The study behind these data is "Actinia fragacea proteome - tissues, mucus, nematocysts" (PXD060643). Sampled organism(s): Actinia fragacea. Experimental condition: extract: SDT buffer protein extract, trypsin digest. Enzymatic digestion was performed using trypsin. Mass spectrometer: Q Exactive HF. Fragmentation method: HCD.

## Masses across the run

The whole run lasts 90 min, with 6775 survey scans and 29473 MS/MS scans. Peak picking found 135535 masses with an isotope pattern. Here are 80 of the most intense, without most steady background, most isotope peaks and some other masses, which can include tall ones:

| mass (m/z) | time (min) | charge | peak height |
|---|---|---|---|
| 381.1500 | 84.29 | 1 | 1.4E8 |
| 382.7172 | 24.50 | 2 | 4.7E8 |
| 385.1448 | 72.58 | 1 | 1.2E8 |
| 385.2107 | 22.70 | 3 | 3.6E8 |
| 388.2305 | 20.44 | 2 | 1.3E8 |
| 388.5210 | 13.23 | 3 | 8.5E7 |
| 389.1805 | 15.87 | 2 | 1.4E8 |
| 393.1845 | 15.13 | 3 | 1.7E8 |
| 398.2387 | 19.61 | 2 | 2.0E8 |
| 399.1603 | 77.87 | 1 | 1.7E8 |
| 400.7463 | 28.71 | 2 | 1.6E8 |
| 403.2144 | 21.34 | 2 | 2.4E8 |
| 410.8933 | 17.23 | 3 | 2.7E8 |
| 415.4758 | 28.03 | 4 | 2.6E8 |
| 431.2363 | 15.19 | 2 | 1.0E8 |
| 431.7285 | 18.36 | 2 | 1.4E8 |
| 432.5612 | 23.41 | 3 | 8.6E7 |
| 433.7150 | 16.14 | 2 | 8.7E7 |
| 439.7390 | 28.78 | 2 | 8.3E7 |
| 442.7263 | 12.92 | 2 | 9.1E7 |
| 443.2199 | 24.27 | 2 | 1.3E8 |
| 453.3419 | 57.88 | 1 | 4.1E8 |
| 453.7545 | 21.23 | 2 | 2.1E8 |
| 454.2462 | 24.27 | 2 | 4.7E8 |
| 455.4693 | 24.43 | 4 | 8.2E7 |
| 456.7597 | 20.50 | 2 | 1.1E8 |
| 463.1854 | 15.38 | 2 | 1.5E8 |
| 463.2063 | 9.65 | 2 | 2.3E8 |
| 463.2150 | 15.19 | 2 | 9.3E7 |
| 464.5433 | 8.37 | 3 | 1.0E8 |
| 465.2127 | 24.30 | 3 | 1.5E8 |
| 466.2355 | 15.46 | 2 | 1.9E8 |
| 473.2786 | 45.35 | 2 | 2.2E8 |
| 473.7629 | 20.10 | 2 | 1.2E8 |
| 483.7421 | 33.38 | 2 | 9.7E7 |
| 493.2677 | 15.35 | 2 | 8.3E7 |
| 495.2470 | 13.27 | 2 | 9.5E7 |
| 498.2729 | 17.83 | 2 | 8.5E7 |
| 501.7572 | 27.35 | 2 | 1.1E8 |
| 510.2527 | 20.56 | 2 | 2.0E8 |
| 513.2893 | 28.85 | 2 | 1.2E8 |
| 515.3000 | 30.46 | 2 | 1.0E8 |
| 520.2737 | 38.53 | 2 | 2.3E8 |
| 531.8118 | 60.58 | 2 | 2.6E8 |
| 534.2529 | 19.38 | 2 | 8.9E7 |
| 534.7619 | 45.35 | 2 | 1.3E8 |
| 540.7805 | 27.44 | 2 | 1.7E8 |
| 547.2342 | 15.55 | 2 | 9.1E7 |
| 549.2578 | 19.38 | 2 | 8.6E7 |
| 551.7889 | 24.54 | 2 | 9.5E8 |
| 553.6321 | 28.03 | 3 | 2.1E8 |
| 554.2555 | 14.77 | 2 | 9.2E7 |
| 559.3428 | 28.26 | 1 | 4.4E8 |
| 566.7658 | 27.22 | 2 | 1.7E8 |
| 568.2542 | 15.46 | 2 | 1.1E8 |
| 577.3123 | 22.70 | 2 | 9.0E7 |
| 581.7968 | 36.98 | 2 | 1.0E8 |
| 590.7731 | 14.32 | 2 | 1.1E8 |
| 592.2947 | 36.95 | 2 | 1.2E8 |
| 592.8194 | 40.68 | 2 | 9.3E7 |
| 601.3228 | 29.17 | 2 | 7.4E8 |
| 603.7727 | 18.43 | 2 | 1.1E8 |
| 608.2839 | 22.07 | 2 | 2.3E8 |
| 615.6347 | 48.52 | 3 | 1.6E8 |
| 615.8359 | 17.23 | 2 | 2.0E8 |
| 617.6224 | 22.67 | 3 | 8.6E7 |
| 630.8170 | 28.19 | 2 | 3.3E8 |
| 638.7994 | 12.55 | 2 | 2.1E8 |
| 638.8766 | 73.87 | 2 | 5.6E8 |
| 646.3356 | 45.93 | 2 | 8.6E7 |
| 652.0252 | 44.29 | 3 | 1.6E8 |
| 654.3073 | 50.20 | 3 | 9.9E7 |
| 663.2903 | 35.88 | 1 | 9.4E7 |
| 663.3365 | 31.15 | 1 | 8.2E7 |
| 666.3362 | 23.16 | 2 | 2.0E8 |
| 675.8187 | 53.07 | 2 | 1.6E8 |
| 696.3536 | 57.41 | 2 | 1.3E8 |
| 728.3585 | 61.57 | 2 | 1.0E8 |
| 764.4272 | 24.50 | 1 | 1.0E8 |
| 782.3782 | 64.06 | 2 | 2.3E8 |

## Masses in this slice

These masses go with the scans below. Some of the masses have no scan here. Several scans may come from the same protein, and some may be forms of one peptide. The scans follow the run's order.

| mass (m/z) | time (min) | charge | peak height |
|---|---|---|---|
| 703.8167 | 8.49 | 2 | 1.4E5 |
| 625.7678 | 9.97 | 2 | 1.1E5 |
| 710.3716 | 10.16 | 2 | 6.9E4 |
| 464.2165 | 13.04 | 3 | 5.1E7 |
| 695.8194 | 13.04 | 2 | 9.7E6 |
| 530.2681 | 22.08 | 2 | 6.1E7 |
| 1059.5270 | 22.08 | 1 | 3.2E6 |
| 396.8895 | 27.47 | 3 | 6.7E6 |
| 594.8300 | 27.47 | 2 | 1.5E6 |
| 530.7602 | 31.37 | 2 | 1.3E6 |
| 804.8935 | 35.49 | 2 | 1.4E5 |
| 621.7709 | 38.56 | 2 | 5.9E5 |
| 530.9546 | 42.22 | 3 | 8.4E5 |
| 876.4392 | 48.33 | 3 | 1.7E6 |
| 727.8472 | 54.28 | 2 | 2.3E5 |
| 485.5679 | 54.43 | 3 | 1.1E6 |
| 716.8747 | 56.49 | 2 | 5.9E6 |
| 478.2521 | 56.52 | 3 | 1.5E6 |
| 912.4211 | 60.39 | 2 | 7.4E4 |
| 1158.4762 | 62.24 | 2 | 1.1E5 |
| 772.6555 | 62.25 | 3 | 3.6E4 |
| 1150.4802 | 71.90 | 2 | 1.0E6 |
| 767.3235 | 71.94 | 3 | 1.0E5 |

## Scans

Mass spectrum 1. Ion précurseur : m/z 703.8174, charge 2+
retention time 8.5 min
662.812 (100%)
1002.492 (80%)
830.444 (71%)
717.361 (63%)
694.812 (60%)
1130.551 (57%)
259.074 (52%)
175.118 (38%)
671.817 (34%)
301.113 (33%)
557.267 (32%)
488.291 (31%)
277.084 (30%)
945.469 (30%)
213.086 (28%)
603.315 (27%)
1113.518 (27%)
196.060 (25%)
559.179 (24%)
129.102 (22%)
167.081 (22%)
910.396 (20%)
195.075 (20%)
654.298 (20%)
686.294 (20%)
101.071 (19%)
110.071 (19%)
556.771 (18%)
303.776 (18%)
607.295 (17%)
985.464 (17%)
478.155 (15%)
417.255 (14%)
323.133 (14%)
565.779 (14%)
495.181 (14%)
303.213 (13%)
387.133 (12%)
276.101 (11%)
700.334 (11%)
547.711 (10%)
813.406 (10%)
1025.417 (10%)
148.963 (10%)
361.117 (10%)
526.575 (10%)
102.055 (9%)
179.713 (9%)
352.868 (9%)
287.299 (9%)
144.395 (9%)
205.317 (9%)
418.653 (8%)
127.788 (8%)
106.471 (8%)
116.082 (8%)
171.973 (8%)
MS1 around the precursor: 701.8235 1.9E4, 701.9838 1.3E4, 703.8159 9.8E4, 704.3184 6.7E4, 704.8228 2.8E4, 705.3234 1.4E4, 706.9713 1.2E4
Proposed sequence: EM[+15.9949]QGDLNDANKR (confidence 99%)
Protein: Major antigen-like (LOC116302485, A0A6P8ILG1, Actinia tenebrosa)
Interpreted peaks: 175.118 -> y1, 303.213 -> y2, 417.255 -> y3, 488.291 -> y4, 603.315 -> y5, 717.361 -> y6, 830.444 -> y7, 945.469 -> y8, 1002.492 -> y9, 1130.551 -> y10, 565.779 -> y10(2+), 277.084 -> b2, 700.334 -> y6-NH3, 985.464 -> y9-NH3, 1113.518 -> y10-NH3, 556.771 -> y10-H2O(2+), 557.267 -> y10-NH3(2+), 213.086 -> b2-CH4SO, 259.074 -> b2-H2O, 387.133 -> b3-H2O, 559.179 -> b5-H2O, 102.055 -> a1, 671.817 -> parent-CH4SO(2+), 694.812 -> parent-H2O(2+), 276.101 -> M[+15.9949]Q internal, 301.113 -> QGD internal, 101.071 -> imm(Q)

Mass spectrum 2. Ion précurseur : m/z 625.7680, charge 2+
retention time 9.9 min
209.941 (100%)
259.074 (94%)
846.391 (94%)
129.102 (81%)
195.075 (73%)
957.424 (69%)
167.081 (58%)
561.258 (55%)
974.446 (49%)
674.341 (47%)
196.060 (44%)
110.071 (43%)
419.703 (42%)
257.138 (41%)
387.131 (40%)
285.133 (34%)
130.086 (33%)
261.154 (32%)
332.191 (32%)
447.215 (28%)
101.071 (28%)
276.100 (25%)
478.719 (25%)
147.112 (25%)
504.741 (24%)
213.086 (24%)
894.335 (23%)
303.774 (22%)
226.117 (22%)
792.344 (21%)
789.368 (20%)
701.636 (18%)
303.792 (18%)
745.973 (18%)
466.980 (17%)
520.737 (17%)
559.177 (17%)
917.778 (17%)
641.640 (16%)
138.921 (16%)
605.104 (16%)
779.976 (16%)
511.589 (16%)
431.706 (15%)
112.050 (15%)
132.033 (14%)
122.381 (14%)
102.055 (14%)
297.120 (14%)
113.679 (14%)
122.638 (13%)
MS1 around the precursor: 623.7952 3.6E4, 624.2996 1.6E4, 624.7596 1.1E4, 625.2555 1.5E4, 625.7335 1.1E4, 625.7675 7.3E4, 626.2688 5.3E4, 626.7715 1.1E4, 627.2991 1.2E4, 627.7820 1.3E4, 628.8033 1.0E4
Against scan 1, this peptide measures about 156.10 Da lighter. Shifted by that mass: scan 1's y2 to 147.112 (y1 here), y3 to 261.154 (y2 here), y4 to 332.191 (y3 here), y5 to 447.215 (y4 here), y6 to 561.258 (y5 here).
Proposed sequence: EM[+15.9949]QGDLNDANK (confidence 99%)
Protein: Major antigen-like (LOC116302485, A0A6P8ILG1, Actinia tenebrosa)
Interpreted peaks: 147.112 -> y1, 261.154 -> y2, 332.191 -> y3, 447.215 -> y4, 561.258 -> y5, 674.341 -> y6, 789.368 -> y7, 846.391 -> y8, 974.446 -> y9, 129.102 -> y1-H2O, 130.086 -> y1-NH3, 957.424 -> y9-NH3, 478.719 -> y9-H2O(2+), 213.086 -> b2-CH4SO, 259.074 -> b2-H2O, 387.131 -> b3-H2O, 559.177 -> b5-H2O, 102.055 -> a1, 276.100 -> M[+15.9949]Q internal, 101.071 -> imm(Q)

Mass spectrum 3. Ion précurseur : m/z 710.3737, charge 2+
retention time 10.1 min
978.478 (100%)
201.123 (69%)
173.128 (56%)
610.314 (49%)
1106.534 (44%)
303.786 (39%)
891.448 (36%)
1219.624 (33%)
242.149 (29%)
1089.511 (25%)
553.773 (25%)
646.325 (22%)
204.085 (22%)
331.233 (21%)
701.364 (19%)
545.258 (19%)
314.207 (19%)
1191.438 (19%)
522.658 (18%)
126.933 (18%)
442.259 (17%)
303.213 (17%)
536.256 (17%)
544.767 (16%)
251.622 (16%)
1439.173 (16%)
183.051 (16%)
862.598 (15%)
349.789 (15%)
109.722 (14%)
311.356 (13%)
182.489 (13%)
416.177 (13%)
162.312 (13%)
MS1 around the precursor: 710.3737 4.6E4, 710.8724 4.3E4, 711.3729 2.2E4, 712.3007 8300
Proposed sequence: SLLQSSEDEKRK (confidence 90%)
Protein: Major antigen-like (LOC116302485, A0A6P8ILG1, Actinia tenebrosa)
Interpreted peaks: 303.213 -> y2, 891.448 -> y7, 978.478 -> y8, 1106.534 -> y9, 553.773 -> y9(2+), 1219.624 -> y10, 610.314 -> y10(2+), 201.123 -> b2, 314.207 -> b3, 442.259 -> b4, 1089.511 -> y9-NH3, 544.767 -> y9-H2O(2+), 545.258 -> y9-NH3(2+), 173.128 -> a2, 701.364 -> parent-H2O(2+), 242.149 -> LQ internal

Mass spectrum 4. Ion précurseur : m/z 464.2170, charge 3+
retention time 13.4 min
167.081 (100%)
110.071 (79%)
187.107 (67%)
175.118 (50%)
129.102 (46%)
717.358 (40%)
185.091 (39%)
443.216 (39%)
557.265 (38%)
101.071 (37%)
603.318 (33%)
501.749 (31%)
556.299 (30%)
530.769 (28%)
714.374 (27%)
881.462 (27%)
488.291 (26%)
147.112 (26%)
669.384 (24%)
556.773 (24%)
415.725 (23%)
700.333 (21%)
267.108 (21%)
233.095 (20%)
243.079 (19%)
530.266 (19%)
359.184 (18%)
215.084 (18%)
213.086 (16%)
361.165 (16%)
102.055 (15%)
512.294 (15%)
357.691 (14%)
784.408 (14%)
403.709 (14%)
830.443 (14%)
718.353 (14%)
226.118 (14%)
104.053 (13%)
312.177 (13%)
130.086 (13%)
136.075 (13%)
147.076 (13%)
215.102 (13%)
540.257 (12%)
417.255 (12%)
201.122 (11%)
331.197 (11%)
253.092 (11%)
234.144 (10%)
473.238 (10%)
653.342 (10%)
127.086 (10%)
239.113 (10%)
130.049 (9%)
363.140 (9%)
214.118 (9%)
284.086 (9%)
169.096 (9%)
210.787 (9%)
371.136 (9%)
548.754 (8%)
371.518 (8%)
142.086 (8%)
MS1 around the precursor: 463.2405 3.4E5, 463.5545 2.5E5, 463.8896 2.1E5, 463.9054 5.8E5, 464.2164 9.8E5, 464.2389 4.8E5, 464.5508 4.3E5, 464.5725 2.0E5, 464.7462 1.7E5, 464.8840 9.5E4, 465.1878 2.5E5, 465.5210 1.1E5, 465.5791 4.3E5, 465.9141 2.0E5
Compared with scan 1, this peptide measures about 15.99 Da lighter. Recurring here: scan 1's y1, y3, y4, y5, y6 and y7.
Proposed sequence: EMQGDLNDANKR (confidence 99%)
Protein: Major antigen-like (LOC116302485, A0A6P8ILG1, Actinia tenebrosa)
Interpreted peaks: 175.118 -> y1, 417.255 -> y3, 488.291 -> y4, 603.318 -> y5, 717.358 -> y6, 359.184 -> y6(2+), 830.443 -> y7, 415.725 -> y7(2+), 473.238 -> y8(2+), 501.749 -> y9(2+), 700.333 -> y6-NH3, 556.773 -> y10-H2O(2+), 557.265 -> y10-NH3(2+), 243.079 -> b2-H2O, 371.136 -> b3-H2O, 102.055 -> a1, 233.095 -> a2, 101.071 -> imm(Q), 104.053 -> imm(M)

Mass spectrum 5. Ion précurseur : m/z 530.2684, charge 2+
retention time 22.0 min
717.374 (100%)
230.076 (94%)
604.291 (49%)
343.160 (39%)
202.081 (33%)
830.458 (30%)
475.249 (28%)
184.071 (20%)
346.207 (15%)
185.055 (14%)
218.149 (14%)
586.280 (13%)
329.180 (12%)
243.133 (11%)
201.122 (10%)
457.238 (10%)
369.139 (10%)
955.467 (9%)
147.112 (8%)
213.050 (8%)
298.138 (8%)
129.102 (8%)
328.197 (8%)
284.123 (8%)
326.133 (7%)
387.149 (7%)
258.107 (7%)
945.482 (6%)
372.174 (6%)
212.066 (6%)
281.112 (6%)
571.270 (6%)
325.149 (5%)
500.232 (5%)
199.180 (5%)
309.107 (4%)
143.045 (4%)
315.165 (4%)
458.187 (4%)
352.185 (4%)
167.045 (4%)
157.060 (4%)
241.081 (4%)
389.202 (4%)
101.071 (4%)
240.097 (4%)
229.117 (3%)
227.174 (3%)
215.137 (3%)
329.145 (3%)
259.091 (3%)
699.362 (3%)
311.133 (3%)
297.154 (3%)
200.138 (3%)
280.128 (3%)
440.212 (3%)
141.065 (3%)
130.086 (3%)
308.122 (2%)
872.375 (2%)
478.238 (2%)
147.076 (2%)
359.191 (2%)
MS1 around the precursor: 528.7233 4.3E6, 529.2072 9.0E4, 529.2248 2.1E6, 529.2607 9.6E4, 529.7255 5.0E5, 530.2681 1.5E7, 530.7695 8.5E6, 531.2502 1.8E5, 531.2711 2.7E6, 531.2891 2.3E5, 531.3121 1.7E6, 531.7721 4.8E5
Proposed sequence: NDILEEQAK (confidence 99%)
Protein: Major antigen-like (LOC116302485, A0A6P8ILG1, Actinia tenebrosa)
Interpreted peaks: 147.112 -> y1, 218.149 -> y2, 346.207 -> y3, 475.249 -> y4, 604.291 -> y5, 717.374 -> y6, 359.191 -> y6(2+), 830.458 -> y7, 945.482 -> y8, 230.076 -> b2, 343.160 -> b3, 129.102 -> y1-H2O, 130.086 -> y1-NH3, 200.138 -> y2-H2O, 201.122 -> y2-NH3, 328.197 -> y3-H2O, 329.180 -> y3-NH3, 457.238 -> y4-H2O, 586.280 -> y5-H2O, 699.362 -> y6-H2O, 212.066 -> b2-H2O, 213.050 -> b2-NH3, 325.149 -> b3-H2O, 326.133 -> b3-NH3, 202.081 -> a2, 315.165 -> a3, 199.180 -> IL-CO internal, 215.137 -> LE-CO internal, 227.174 -> IL internal, 229.117 -> DI internal, 240.097 -> EQ-H2O internal, 241.081 -> EE-H2O internal, 243.133 -> LE internal, 258.107 -> EQ internal, 259.091 -> EE internal, 311.133 -> EQA-H2O internal, 329.145 -> EQA internal, 369.139 -> EEQ-H2O internal, 372.174 -> LEE internal, 387.149 -> EEQ internal, 458.187 -> EEQA internal, 500.232 -> LEEQ internal, 101.071 -> imm(Q)

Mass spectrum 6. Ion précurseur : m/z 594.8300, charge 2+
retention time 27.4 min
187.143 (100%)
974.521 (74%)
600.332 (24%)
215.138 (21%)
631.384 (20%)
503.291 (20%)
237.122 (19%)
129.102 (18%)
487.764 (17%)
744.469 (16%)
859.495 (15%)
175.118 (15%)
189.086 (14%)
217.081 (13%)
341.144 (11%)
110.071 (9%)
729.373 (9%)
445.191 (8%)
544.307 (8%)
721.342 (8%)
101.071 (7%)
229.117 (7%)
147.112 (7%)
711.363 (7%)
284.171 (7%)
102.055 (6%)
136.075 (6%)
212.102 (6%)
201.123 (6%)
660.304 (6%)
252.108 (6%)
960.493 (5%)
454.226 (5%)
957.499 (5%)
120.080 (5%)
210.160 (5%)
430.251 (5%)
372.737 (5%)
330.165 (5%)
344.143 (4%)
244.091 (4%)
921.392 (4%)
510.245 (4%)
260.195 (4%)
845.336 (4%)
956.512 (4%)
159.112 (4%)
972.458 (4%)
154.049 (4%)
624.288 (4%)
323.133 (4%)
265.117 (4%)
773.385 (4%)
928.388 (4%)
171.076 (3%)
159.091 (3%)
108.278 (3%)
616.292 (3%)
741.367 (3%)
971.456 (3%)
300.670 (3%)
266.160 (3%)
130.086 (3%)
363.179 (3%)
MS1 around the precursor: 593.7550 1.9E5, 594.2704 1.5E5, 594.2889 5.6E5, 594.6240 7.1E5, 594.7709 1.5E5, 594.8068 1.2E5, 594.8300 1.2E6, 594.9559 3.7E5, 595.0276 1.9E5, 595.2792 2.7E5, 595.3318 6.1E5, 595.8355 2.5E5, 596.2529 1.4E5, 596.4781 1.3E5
Proposed sequence: TIDDLKNTIR (confidence 99%)
Protein: Major antigen-like (LOC116302485, A0A6P8ILG1, Actinia tenebrosa)
Interpreted peaks: 175.118 -> y1, 503.291 -> y4, 631.384 -> y5, 744.469 -> y6, 372.737 -> y6(2+), 859.495 -> y7, 430.251 -> y7(2+), 974.521 -> y8, 487.764 -> y8(2+), 544.307 -> y9(2+), 215.138 -> b2, 330.165 -> b3, 445.191 -> b4, 956.512 -> y8-H2O, 957.499 -> y8-NH3, 187.143 -> a2, 201.123 -> ID-CO internal, 229.117 -> ID internal, 344.143 -> IDD internal
Probable co-eluting peptide: NHHAGVIC[+57.0215]ERPGVNDPNFGMR/4 at m/z 595.03, with 252.108 -> b2, 363.179 -> y3, 510.245 -> y4, 616.292 -> b6, 624.288 -> y5, 721.342 -> y6, 729.373 -> b7

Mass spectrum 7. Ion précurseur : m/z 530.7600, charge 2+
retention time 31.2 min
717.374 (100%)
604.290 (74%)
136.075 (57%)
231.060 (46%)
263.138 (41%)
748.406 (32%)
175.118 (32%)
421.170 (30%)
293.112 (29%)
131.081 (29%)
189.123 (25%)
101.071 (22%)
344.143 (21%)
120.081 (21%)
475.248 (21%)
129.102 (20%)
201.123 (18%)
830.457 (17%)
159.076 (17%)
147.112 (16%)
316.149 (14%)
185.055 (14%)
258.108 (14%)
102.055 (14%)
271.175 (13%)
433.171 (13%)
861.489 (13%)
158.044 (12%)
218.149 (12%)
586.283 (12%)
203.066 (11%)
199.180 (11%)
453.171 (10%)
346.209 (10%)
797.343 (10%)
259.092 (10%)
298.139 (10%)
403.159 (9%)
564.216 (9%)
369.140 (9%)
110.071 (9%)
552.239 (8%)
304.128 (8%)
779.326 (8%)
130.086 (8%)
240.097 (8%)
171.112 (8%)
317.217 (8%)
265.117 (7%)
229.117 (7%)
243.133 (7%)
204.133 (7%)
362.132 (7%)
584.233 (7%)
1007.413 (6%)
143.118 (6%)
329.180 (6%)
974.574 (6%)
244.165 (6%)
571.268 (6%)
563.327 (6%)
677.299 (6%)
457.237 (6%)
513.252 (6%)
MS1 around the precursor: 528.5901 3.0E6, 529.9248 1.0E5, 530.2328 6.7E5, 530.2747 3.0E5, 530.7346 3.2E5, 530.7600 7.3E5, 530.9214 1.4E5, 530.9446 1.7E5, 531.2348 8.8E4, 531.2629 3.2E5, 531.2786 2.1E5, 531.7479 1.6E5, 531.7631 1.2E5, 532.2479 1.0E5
Relative to scan 5, this peptide measures about 0.98 Da heavier. Recurring here: scan 5's y1, y2, y3, y4, y5, y6 and y7. Shifted by that mass: scan 5's b2 to 231.060, b3 to 344.143.
Proposed sequence: N[+0.9840]DILEEQAK (confidence 98%)
Protein: Major antigen-like (LOC116302485, A0A6P8ILG1, Actinia tenebrosa)
Interpreted peaks: 147.112 -> y1, 218.149 -> y2, 346.209 -> y3, 475.248 -> y4, 604.290 -> y5, 717.374 -> y6, 830.457 -> y7, 231.060 -> b2, 344.143 -> b3, 129.102 -> y1-H2O, 130.086 -> y1-NH3, 201.123 -> y2-NH3, 329.180 -> y3-NH3, 457.237 -> y4-H2O, 203.066 -> a2, 316.149 -> a3, 101.071 -> imm(Q), 102.055 -> imm(E)

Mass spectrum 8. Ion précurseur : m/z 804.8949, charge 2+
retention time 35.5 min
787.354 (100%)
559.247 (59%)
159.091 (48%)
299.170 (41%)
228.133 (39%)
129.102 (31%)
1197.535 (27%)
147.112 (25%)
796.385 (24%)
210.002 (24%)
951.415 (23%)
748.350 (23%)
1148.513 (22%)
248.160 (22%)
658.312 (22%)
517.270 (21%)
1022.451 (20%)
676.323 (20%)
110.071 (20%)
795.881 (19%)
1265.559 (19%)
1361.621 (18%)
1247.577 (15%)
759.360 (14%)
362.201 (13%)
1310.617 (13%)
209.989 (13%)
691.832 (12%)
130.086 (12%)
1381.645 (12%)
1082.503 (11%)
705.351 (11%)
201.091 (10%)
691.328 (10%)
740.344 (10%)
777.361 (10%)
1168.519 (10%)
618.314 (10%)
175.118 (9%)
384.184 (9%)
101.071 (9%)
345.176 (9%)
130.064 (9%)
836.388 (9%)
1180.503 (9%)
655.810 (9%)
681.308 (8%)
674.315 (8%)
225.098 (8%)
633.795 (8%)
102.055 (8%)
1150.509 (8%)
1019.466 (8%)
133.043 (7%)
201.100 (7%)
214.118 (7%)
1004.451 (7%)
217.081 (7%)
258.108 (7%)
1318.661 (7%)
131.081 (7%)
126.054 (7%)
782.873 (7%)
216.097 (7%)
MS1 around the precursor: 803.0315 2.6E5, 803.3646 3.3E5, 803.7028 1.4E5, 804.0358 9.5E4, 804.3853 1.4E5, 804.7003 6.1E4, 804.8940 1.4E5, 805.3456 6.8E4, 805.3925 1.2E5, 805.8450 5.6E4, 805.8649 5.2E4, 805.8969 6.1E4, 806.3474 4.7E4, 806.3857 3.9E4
Proposed sequence: INALDNEVQEVNTK plus a sodium ion in place of a proton (+21.982 Da), site not determined (confidence 90%)
Protein: Major antigen-like (LOC116302485, A0A6P8ILG1, Actinia tenebrosa)
Interpreted peaks: 147.112 -> y1, 248.160 -> y2, 362.201 -> y3, 740.344 -> y6, 1082.503 -> y9, 1197.535 -> y10, 1310.617 -> y11, 655.810 -> y11(2+), 1381.645 -> y12, 691.328 -> y12(2+), 748.350 -> y13(2+), 228.133 -> b2, 299.170 -> b3, 1148.513 -> b10, 1247.577 -> b11, 1361.621 -> b12, 129.102 -> y1-H2O, 130.086 -> y1-NH3, 345.176 -> y3-NH3, 1180.503 -> y10-NH3, 795.881 -> parent-H2O(2+), 796.385 -> parent-NH3(2+), 101.071 -> imm(Q), 102.055 -> imm(E), 691.832 -> y12(2+) isotope

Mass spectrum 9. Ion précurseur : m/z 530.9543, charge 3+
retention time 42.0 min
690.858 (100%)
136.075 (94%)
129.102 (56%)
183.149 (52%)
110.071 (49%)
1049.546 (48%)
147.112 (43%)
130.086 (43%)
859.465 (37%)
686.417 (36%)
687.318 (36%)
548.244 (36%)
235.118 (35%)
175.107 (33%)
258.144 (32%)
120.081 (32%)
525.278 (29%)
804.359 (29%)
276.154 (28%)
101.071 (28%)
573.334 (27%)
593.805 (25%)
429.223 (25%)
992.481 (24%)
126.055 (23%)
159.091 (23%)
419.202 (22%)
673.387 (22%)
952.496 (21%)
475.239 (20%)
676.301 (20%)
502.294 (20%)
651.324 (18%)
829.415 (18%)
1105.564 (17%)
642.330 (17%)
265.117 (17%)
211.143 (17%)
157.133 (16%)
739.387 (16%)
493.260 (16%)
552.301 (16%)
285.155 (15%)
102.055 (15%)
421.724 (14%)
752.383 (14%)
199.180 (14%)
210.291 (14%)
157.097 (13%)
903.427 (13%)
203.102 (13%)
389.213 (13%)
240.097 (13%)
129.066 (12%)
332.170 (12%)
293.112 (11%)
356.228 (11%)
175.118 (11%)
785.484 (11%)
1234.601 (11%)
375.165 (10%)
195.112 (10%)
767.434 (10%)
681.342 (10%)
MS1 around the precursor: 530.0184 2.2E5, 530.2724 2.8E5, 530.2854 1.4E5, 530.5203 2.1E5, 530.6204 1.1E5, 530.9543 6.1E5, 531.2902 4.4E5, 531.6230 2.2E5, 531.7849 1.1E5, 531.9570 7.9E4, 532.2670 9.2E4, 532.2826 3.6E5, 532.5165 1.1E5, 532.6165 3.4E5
Proposed sequence: RDFEQQVLALNQK with an M+2 precursor (confidence 99%)
Protein: Major antigen-like (LOC116302485, A0A6P8ILG1, Actinia tenebrosa)
Interpreted peaks: 147.112 -> y1, 389.213 -> y3, 195.112 -> y3(2+), 502.294 -> y4, 573.334 -> y5, 686.417 -> y6, 785.484 -> y7, 419.202 -> b3, 548.244 -> b4, 676.301 -> b5, 804.359 -> b6, 903.427 -> b7, 129.102 -> y1-H2O, 130.086 -> y1-NH3, 258.144 -> y2-NH3, 101.071 -> imm(Q), 102.055 -> imm(E), 120.081 -> imm(F)

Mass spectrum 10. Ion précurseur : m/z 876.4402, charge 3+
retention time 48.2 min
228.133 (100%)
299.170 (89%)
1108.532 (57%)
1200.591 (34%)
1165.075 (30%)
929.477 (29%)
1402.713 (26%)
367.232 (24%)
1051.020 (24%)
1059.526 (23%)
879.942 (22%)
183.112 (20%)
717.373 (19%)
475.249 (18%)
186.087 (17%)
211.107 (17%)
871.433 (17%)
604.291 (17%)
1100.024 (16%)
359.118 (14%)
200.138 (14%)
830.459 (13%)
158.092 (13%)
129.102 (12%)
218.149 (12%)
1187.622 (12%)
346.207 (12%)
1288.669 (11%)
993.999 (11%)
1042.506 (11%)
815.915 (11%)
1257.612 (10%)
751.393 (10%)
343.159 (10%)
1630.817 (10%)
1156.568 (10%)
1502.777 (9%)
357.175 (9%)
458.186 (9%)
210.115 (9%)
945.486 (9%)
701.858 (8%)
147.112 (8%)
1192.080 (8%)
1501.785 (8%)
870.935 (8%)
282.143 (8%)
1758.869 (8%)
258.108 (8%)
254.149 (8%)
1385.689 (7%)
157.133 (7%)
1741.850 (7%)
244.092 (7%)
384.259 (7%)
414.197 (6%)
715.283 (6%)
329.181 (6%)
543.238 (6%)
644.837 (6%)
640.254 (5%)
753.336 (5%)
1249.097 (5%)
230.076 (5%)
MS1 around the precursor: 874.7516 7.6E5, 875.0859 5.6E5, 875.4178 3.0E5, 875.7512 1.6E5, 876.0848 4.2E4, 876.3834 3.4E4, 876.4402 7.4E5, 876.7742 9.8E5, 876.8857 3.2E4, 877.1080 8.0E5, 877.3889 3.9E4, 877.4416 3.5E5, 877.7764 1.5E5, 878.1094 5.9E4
Compared with scan 5, this peptide measures about 1567.78 Da heavier. The peaks in common include scan 5's y1, y2, y3, y4, y5, y6, y7 and y8.
Proposed sequence: INALDNEVQEVNTKNDILEEQAK (confidence 99%)
Protein: Major antigen-like (LOC116302485, A0A6P8ILG1, Actinia tenebrosa)
Interpreted peaks: 147.112 -> y1, 218.149 -> y2, 346.207 -> y3, 475.249 -> y4, 604.291 -> y5, 717.373 -> y6, 830.459 -> y7, 945.486 -> y8, 1059.526 -> y9, 1187.622 -> y10, 1288.669 -> y11, 644.837 -> y11(2+), 1402.713 -> y12, 701.858 -> y12(2+), 1501.785 -> y13, 751.393 -> y13(2+), 1630.817 -> y14, 815.915 -> y14(2+), 1758.869 -> y15, 879.942 -> y15(2+), 929.477 -> y16(2+), 993.999 -> y17(2+), 1051.020 -> y18(2+), 1108.532 -> y19(2+), 1165.075 -> y20(2+), 1200.591 -> y21(2+), 1257.612 -> y22(2+), 228.133 -> b2, 299.170 -> b3, 129.102 -> y1-H2O, 329.181 -> y3-NH3, 1042.506 -> y9-NH3, 1385.689 -> y12-NH3, 1741.850 -> y15-NH3, 870.935 -> y15-H2O(2+), 871.433 -> y15-NH3(2+), 1100.024 -> y19-NH3(2+), 1156.568 -> y20-NH3(2+), 1192.080 -> y21-NH3(2+), 1249.097 -> y22-NH3(2+), 211.107 -> b2-NH3, 282.143 -> b3-NH3, 753.336 -> b7-NH3, 200.138 -> a2, 158.092 -> NA-CO internal, 186.087 -> NA internal, 230.076 -> DN internal, 244.092 -> NE internal, 258.108 -> QE internal, 343.159 -> LDN internal, 357.175 -> EVQ internal, 359.118 -> DNE internal, 414.197 -> NALD internal, 458.186 -> DNEV internal, 1502.777 -> y13 isotope

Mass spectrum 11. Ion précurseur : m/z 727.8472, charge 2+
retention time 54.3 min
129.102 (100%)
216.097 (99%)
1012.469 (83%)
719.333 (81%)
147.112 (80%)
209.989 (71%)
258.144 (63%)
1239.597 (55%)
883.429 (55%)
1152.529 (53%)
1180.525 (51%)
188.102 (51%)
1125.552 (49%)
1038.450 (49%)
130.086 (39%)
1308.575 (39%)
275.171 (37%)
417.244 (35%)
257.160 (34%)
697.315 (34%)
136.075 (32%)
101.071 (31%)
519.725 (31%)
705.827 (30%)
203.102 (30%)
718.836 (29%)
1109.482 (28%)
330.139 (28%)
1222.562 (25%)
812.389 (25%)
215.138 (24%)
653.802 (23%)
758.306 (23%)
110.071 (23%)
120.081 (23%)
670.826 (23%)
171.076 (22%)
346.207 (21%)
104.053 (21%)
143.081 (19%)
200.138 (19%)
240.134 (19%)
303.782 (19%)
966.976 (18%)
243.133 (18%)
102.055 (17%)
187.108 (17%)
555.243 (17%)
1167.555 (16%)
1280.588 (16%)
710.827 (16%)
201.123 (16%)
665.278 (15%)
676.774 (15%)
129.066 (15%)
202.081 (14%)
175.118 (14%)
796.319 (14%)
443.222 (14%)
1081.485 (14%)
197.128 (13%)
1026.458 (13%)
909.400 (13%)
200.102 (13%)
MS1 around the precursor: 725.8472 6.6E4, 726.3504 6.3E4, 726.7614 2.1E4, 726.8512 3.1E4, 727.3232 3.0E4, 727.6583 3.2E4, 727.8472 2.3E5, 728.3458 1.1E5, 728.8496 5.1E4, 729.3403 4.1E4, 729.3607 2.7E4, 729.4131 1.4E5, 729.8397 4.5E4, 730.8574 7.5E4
Proposed sequence: no reliable match

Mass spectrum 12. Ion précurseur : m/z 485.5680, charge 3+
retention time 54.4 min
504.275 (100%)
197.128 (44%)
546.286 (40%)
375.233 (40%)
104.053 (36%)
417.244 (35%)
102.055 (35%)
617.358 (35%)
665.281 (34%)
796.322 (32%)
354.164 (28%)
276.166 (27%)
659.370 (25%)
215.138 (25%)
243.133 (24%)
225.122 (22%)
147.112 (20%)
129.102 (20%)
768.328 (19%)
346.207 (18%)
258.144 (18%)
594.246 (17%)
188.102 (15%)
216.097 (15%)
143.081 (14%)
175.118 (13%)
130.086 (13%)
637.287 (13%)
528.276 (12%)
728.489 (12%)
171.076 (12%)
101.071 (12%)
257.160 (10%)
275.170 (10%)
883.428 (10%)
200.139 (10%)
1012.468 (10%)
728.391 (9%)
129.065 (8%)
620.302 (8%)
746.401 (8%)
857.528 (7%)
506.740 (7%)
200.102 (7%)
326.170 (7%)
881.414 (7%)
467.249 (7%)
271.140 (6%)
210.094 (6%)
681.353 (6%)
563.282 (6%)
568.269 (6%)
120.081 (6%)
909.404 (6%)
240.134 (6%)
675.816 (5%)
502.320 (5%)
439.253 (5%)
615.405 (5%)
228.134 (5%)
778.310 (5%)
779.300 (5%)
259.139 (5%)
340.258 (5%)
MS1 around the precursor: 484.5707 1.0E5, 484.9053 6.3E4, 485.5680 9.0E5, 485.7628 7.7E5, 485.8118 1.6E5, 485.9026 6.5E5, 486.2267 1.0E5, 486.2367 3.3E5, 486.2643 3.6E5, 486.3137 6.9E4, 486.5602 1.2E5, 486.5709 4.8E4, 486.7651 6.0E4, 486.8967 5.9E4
Proposed sequence: NTNLEAMLEAAQK + a sodium ion in place of a proton (+21.982 Da) (site open) (confidence 90%)
Protein: Major antigen-like (LOC116302485, A0A6P8ILG1, Actinia tenebrosa)
Interpreted peaks: 147.112 -> y1, 275.170 -> y2, 346.207 -> y3, 417.244 -> y4, 546.286 -> y5, 659.370 -> y6, 1012.468 -> y9, 506.740 -> y9(2+), 563.282 -> y10(2+), 620.302 -> y11(2+), 216.097 -> b2, 594.246 -> b5, 665.281 -> b6, 796.322 -> b7, 909.404 -> b8, 129.102 -> y1-H2O, 130.086 -> y1-NH3, 257.160 -> y2-H2O, 258.144 -> y2-NH3, 528.276 -> y5-H2O, 778.310 -> b7-H2O, 779.300 -> b7-NH3, 188.102 -> a2, 637.287 -> a6, 768.328 -> a7, 881.414 -> a8, 271.140 -> AAQ internal, 101.071 -> imm(Q), 102.055 -> imm(E), 104.053 -> imm(M)

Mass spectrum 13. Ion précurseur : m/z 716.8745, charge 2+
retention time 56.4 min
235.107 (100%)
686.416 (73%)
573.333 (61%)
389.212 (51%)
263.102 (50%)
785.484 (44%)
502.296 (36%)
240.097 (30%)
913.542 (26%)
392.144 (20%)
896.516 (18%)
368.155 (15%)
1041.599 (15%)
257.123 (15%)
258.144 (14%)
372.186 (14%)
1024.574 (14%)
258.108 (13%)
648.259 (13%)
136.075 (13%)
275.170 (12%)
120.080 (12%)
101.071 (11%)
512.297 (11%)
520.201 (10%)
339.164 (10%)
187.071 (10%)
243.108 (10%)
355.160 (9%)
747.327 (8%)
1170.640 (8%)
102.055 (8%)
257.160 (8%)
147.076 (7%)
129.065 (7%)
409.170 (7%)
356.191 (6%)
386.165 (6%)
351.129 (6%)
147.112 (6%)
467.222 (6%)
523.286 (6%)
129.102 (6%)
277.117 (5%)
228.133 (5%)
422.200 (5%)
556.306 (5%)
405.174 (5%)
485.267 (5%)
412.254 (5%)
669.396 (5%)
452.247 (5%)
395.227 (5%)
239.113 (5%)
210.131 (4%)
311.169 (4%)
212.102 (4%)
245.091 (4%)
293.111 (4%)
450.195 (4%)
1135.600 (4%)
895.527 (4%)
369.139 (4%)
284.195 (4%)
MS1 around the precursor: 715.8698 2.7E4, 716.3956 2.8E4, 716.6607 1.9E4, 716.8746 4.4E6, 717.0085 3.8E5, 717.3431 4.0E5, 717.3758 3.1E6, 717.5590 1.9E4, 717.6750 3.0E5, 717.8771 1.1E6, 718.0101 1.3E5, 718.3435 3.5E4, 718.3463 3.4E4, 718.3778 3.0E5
Proposed sequence: DFEQQVLALNQK (confidence 99%)
Protein: Major antigen-like (LOC116302485, A0A6P8ILG1, Actinia tenebrosa)
Interpreted peaks: 147.112 -> y1, 275.170 -> y2, 389.212 -> y3, 502.296 -> y4, 573.333 -> y5, 686.416 -> y6, 785.484 -> y7, 913.542 -> y8, 1041.599 -> y9, 1170.640 -> y10, 263.102 -> b2, 392.144 -> b3, 520.201 -> b4, 648.259 -> b5, 747.327 -> b6, 129.102 -> y1-H2O, 257.160 -> y2-H2O, 258.144 -> y2-NH3, 372.186 -> y3-NH3, 485.267 -> y4-NH3, 556.306 -> y5-NH3, 669.396 -> y6-NH3, 896.516 -> y8-NH3, 1024.574 -> y9-NH3, 245.091 -> b2-H2O, 235.107 -> a2, 228.133 -> QV internal, 240.097 -> EQ-H2O internal, 243.108 -> NQ internal, 257.123 -> QQ internal, 258.108 -> EQ internal, 277.117 -> FE internal, 284.195 -> VLA internal, 356.191 -> QQV internal, 368.155 -> EQQ-H2O internal, 386.165 -> EQQ internal, 405.174 -> FEQ internal, 412.254 -> QVLA internal, 101.071 -> imm(Q), 102.055 -> imm(E), 120.080 -> imm(F)

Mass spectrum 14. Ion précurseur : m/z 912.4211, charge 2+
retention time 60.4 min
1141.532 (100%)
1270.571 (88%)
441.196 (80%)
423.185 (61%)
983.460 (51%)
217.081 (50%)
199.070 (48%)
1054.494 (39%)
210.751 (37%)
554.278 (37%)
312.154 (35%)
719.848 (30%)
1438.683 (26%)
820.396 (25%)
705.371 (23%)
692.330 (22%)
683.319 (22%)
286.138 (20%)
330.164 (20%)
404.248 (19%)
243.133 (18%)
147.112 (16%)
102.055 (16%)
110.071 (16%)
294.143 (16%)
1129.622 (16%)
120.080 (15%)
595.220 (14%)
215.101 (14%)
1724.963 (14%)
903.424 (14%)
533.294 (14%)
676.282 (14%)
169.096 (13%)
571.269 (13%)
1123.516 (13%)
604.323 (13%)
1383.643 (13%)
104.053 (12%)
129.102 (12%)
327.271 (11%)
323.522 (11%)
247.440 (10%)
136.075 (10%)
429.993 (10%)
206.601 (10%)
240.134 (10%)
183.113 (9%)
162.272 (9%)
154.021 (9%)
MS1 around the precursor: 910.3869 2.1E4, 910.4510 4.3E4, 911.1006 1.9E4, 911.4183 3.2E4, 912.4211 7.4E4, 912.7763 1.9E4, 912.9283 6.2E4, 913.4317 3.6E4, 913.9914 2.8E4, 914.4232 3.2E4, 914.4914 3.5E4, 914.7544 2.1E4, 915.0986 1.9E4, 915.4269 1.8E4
Proposed sequence: [-17.0265]-QISELESAYDTAEKEK (confidence 90%)
Protein: Major antigen-like (LOC116302485, A0A6P8ILG1, Actinia tenebrosa)
Interpreted peaks: 147.112 -> y1, 404.248 -> y3, 533.294 -> y4, 604.323 -> y5, 705.371 -> y6, 820.396 -> y7, 983.460 -> y8, 1054.494 -> y9, 1141.532 -> y10, 571.269 -> y10(2+), 1270.571 -> y11, 1383.643 -> y12, 692.330 -> y12(2+), 312.154 -> b3, 441.196 -> b4, 554.278 -> b5, 683.319 -> b6, 129.102 -> y1-H2O, 1123.516 -> y10-H2O, 294.143 -> b3-H2O, 423.185 -> b4-H2O, 903.424 -> parent-H2O(2+), 199.070 -> SE-H2O internal, 217.081 -> SE internal, 243.133 -> EL internal, 330.164 -> ISE internal, 102.055 -> imm(E), 136.075 -> imm(Y)

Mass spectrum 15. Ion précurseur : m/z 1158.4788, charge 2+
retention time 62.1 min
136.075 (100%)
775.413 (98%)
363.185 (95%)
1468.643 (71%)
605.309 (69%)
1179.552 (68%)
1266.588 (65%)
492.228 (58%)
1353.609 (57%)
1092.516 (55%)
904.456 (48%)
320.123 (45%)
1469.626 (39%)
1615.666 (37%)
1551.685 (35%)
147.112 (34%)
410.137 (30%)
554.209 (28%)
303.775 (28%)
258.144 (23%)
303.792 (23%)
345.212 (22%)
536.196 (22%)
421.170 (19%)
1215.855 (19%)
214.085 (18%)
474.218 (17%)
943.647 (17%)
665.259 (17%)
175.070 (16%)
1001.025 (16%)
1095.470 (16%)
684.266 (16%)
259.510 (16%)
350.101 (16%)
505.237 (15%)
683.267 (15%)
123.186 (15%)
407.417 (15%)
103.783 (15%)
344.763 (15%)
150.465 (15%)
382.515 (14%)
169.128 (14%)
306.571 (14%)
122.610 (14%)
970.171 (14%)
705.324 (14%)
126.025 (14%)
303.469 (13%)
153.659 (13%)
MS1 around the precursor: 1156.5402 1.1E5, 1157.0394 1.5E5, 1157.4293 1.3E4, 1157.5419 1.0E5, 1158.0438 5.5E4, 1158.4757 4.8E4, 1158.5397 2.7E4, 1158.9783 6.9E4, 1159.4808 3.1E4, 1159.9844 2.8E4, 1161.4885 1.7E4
Proposed sequence: SSYTDFM[+15.9949]DSSSGMEGLLESEK (confidence 99%)
Protein: Major antigen-like (LOC116302485, A0A6P8ILG1, Actinia tenebrosa)
Interpreted peaks: 147.112 -> y1, 363.185 -> y3, 492.228 -> y4, 605.309 -> y5, 775.413 -> y7, 904.456 -> y8, 1092.516 -> y10, 1179.552 -> y11, 1266.588 -> y12, 1353.609 -> y13, 1468.643 -> y14, 1615.666 -> y15, 175.070 -> b2, 554.209 -> b5, 258.144 -> y2-H2O, 474.218 -> y4-H2O, 320.123 -> b3-H2O, 421.170 -> b4-H2O, 536.196 -> b5-H2O, 683.267 -> b6-H2O, 350.101 -> M[+15.9949]DS internal, 410.137 -> DFM[+15.9949] internal, 136.075 -> imm(Y)

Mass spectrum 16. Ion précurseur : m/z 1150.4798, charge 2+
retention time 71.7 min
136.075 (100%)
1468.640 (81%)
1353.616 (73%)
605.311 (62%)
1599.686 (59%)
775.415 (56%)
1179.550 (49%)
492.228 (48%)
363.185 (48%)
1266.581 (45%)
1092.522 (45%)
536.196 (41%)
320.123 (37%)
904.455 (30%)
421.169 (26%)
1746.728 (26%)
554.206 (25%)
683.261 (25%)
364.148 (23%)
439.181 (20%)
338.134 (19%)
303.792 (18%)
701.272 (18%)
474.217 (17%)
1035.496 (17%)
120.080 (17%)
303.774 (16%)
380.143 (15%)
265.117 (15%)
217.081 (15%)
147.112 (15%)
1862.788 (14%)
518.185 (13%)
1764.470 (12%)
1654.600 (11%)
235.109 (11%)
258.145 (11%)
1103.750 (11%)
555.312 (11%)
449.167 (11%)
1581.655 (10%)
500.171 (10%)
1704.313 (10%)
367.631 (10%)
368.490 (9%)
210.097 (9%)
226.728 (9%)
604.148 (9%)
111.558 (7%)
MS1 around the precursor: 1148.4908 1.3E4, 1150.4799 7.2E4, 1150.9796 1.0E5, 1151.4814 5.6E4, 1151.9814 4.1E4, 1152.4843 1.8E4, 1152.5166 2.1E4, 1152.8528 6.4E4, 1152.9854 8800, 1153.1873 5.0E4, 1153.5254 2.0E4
Against scan 15, this peptide measures about 16.00 Da lighter. Shared peaks include scan 15's y5, y7, y8, y10, y11, y12, y13 and y14. Moved by the same mass: scan 15's y15 to 1599.686.
Proposed sequence: SSYTDFMDSSSGMEGLLESEK (confidence 99%)
Protein: Major antigen-like (LOC116302485, A0A6P8ILG1, Actinia tenebrosa)
Interpreted peaks: 147.112 -> y1, 363.185 -> y3, 492.228 -> y4, 605.311 -> y5, 775.415 -> y7, 904.455 -> y8, 1035.496 -> y9, 1092.522 -> y10, 1179.550 -> y11, 1266.581 -> y12, 1353.616 -> y13, 1468.640 -> y14, 1599.686 -> y15, 338.134 -> b3, 439.181 -> b4, 554.206 -> b5, 701.272 -> b6, 258.145 -> y2-H2O, 474.217 -> y4-H2O, 1581.655 -> y15-H2O, 320.123 -> b3-H2O, 421.169 -> b4-H2O, 536.196 -> b5-H2O, 683.261 -> b6-H2O, 217.081 -> TD internal, 265.117 -> YT internal, 364.148 -> TDF internal, 380.143 -> YTD internal, 120.080 -> imm(F), 136.075 -> imm(Y)

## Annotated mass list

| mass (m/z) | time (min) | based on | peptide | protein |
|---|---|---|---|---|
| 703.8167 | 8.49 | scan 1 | EM[+15.9949]QGDLNDANKR | Major antigen-like (A0A6P8ILG1) |
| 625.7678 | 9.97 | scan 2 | EM[+15.9949]QGDLNDANK | Major antigen-like (A0A6P8ILG1) |
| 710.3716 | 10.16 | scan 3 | SLLQSSEDEKRK | Major antigen-like (A0A6P8ILG1) |
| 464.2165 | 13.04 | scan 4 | EMQGDLNDANKR | Major antigen-like (A0A6P8ILG1) |
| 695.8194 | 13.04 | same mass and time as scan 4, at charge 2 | EMQGDLNDANKR | Major antigen-like (A0A6P8ILG1) |
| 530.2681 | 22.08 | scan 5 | NDILEEQAK | Major antigen-like (A0A6P8ILG1) |
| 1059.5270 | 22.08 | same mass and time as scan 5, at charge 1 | NDILEEQAK | Major antigen-like (A0A6P8ILG1) |
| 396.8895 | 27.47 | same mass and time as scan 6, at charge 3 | TIDDLKNTIR | Major antigen-like (A0A6P8ILG1) |
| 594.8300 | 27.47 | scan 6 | TIDDLKNTIR | Major antigen-like (A0A6P8ILG1) |
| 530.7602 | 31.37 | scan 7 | N[+0.9840]DILEEQAK | Major antigen-like (A0A6P8ILG1) |
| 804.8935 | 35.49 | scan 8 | INALDNEVQEVNTK plus a sodium ion in place of a proton (+21.982 Da), site not determined | Major antigen-like (A0A6P8ILG1) |
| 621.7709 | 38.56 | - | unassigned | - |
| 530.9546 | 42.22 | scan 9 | RDFEQQVLALNQK with an M+2 precursor | Major antigen-like (A0A6P8ILG1) |
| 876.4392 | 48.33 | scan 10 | INALDNEVQEVNTKNDILEEQAK | Major antigen-like (A0A6P8ILG1) |
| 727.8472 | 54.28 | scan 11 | unassigned | - |
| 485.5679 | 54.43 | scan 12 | NTNLEAMLEAAQK with a sodium ion in place of a proton (+21.982 Da) (unlocalised) | Major antigen-like (A0A6P8ILG1) |
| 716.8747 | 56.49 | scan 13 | DFEQQVLALNQK | Major antigen-like (A0A6P8ILG1) |
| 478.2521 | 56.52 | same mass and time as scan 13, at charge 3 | DFEQQVLALNQK | Major antigen-like (A0A6P8ILG1) |
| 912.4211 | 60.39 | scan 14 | [-17.0265]-QISELESAYDTAEKEK | Major antigen-like (A0A6P8ILG1) |
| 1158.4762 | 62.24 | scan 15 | SSYTDFM[+15.9949]DSSSGMEGLLESEK | Major antigen-like (A0A6P8ILG1) |
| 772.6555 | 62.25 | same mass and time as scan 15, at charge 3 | SSYTDFM[+15.9949]DSSSGMEGLLESEK | Major antigen-like (A0A6P8ILG1) |
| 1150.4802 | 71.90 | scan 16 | SSYTDFMDSSSGMEGLLESEK | Major antigen-like (A0A6P8ILG1) |
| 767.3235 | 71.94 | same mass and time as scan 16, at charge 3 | SSYTDFMDSSSGMEGLLESEK | Major antigen-like (A0A6P8ILG1) |

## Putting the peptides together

- Scans 1, 2, 3, 4, 5, 6, 7, 8, 9, 10, 12, 13, 14, 15 and 16: 12 peptides of Major antigen-like (LOC116302485, A0A6P8ILG1, Actinia tenebrosa). These scans cover residues 516-528, 578-587, 593-627, 655-683, 773-784 and 829-849 of its 2835 residues.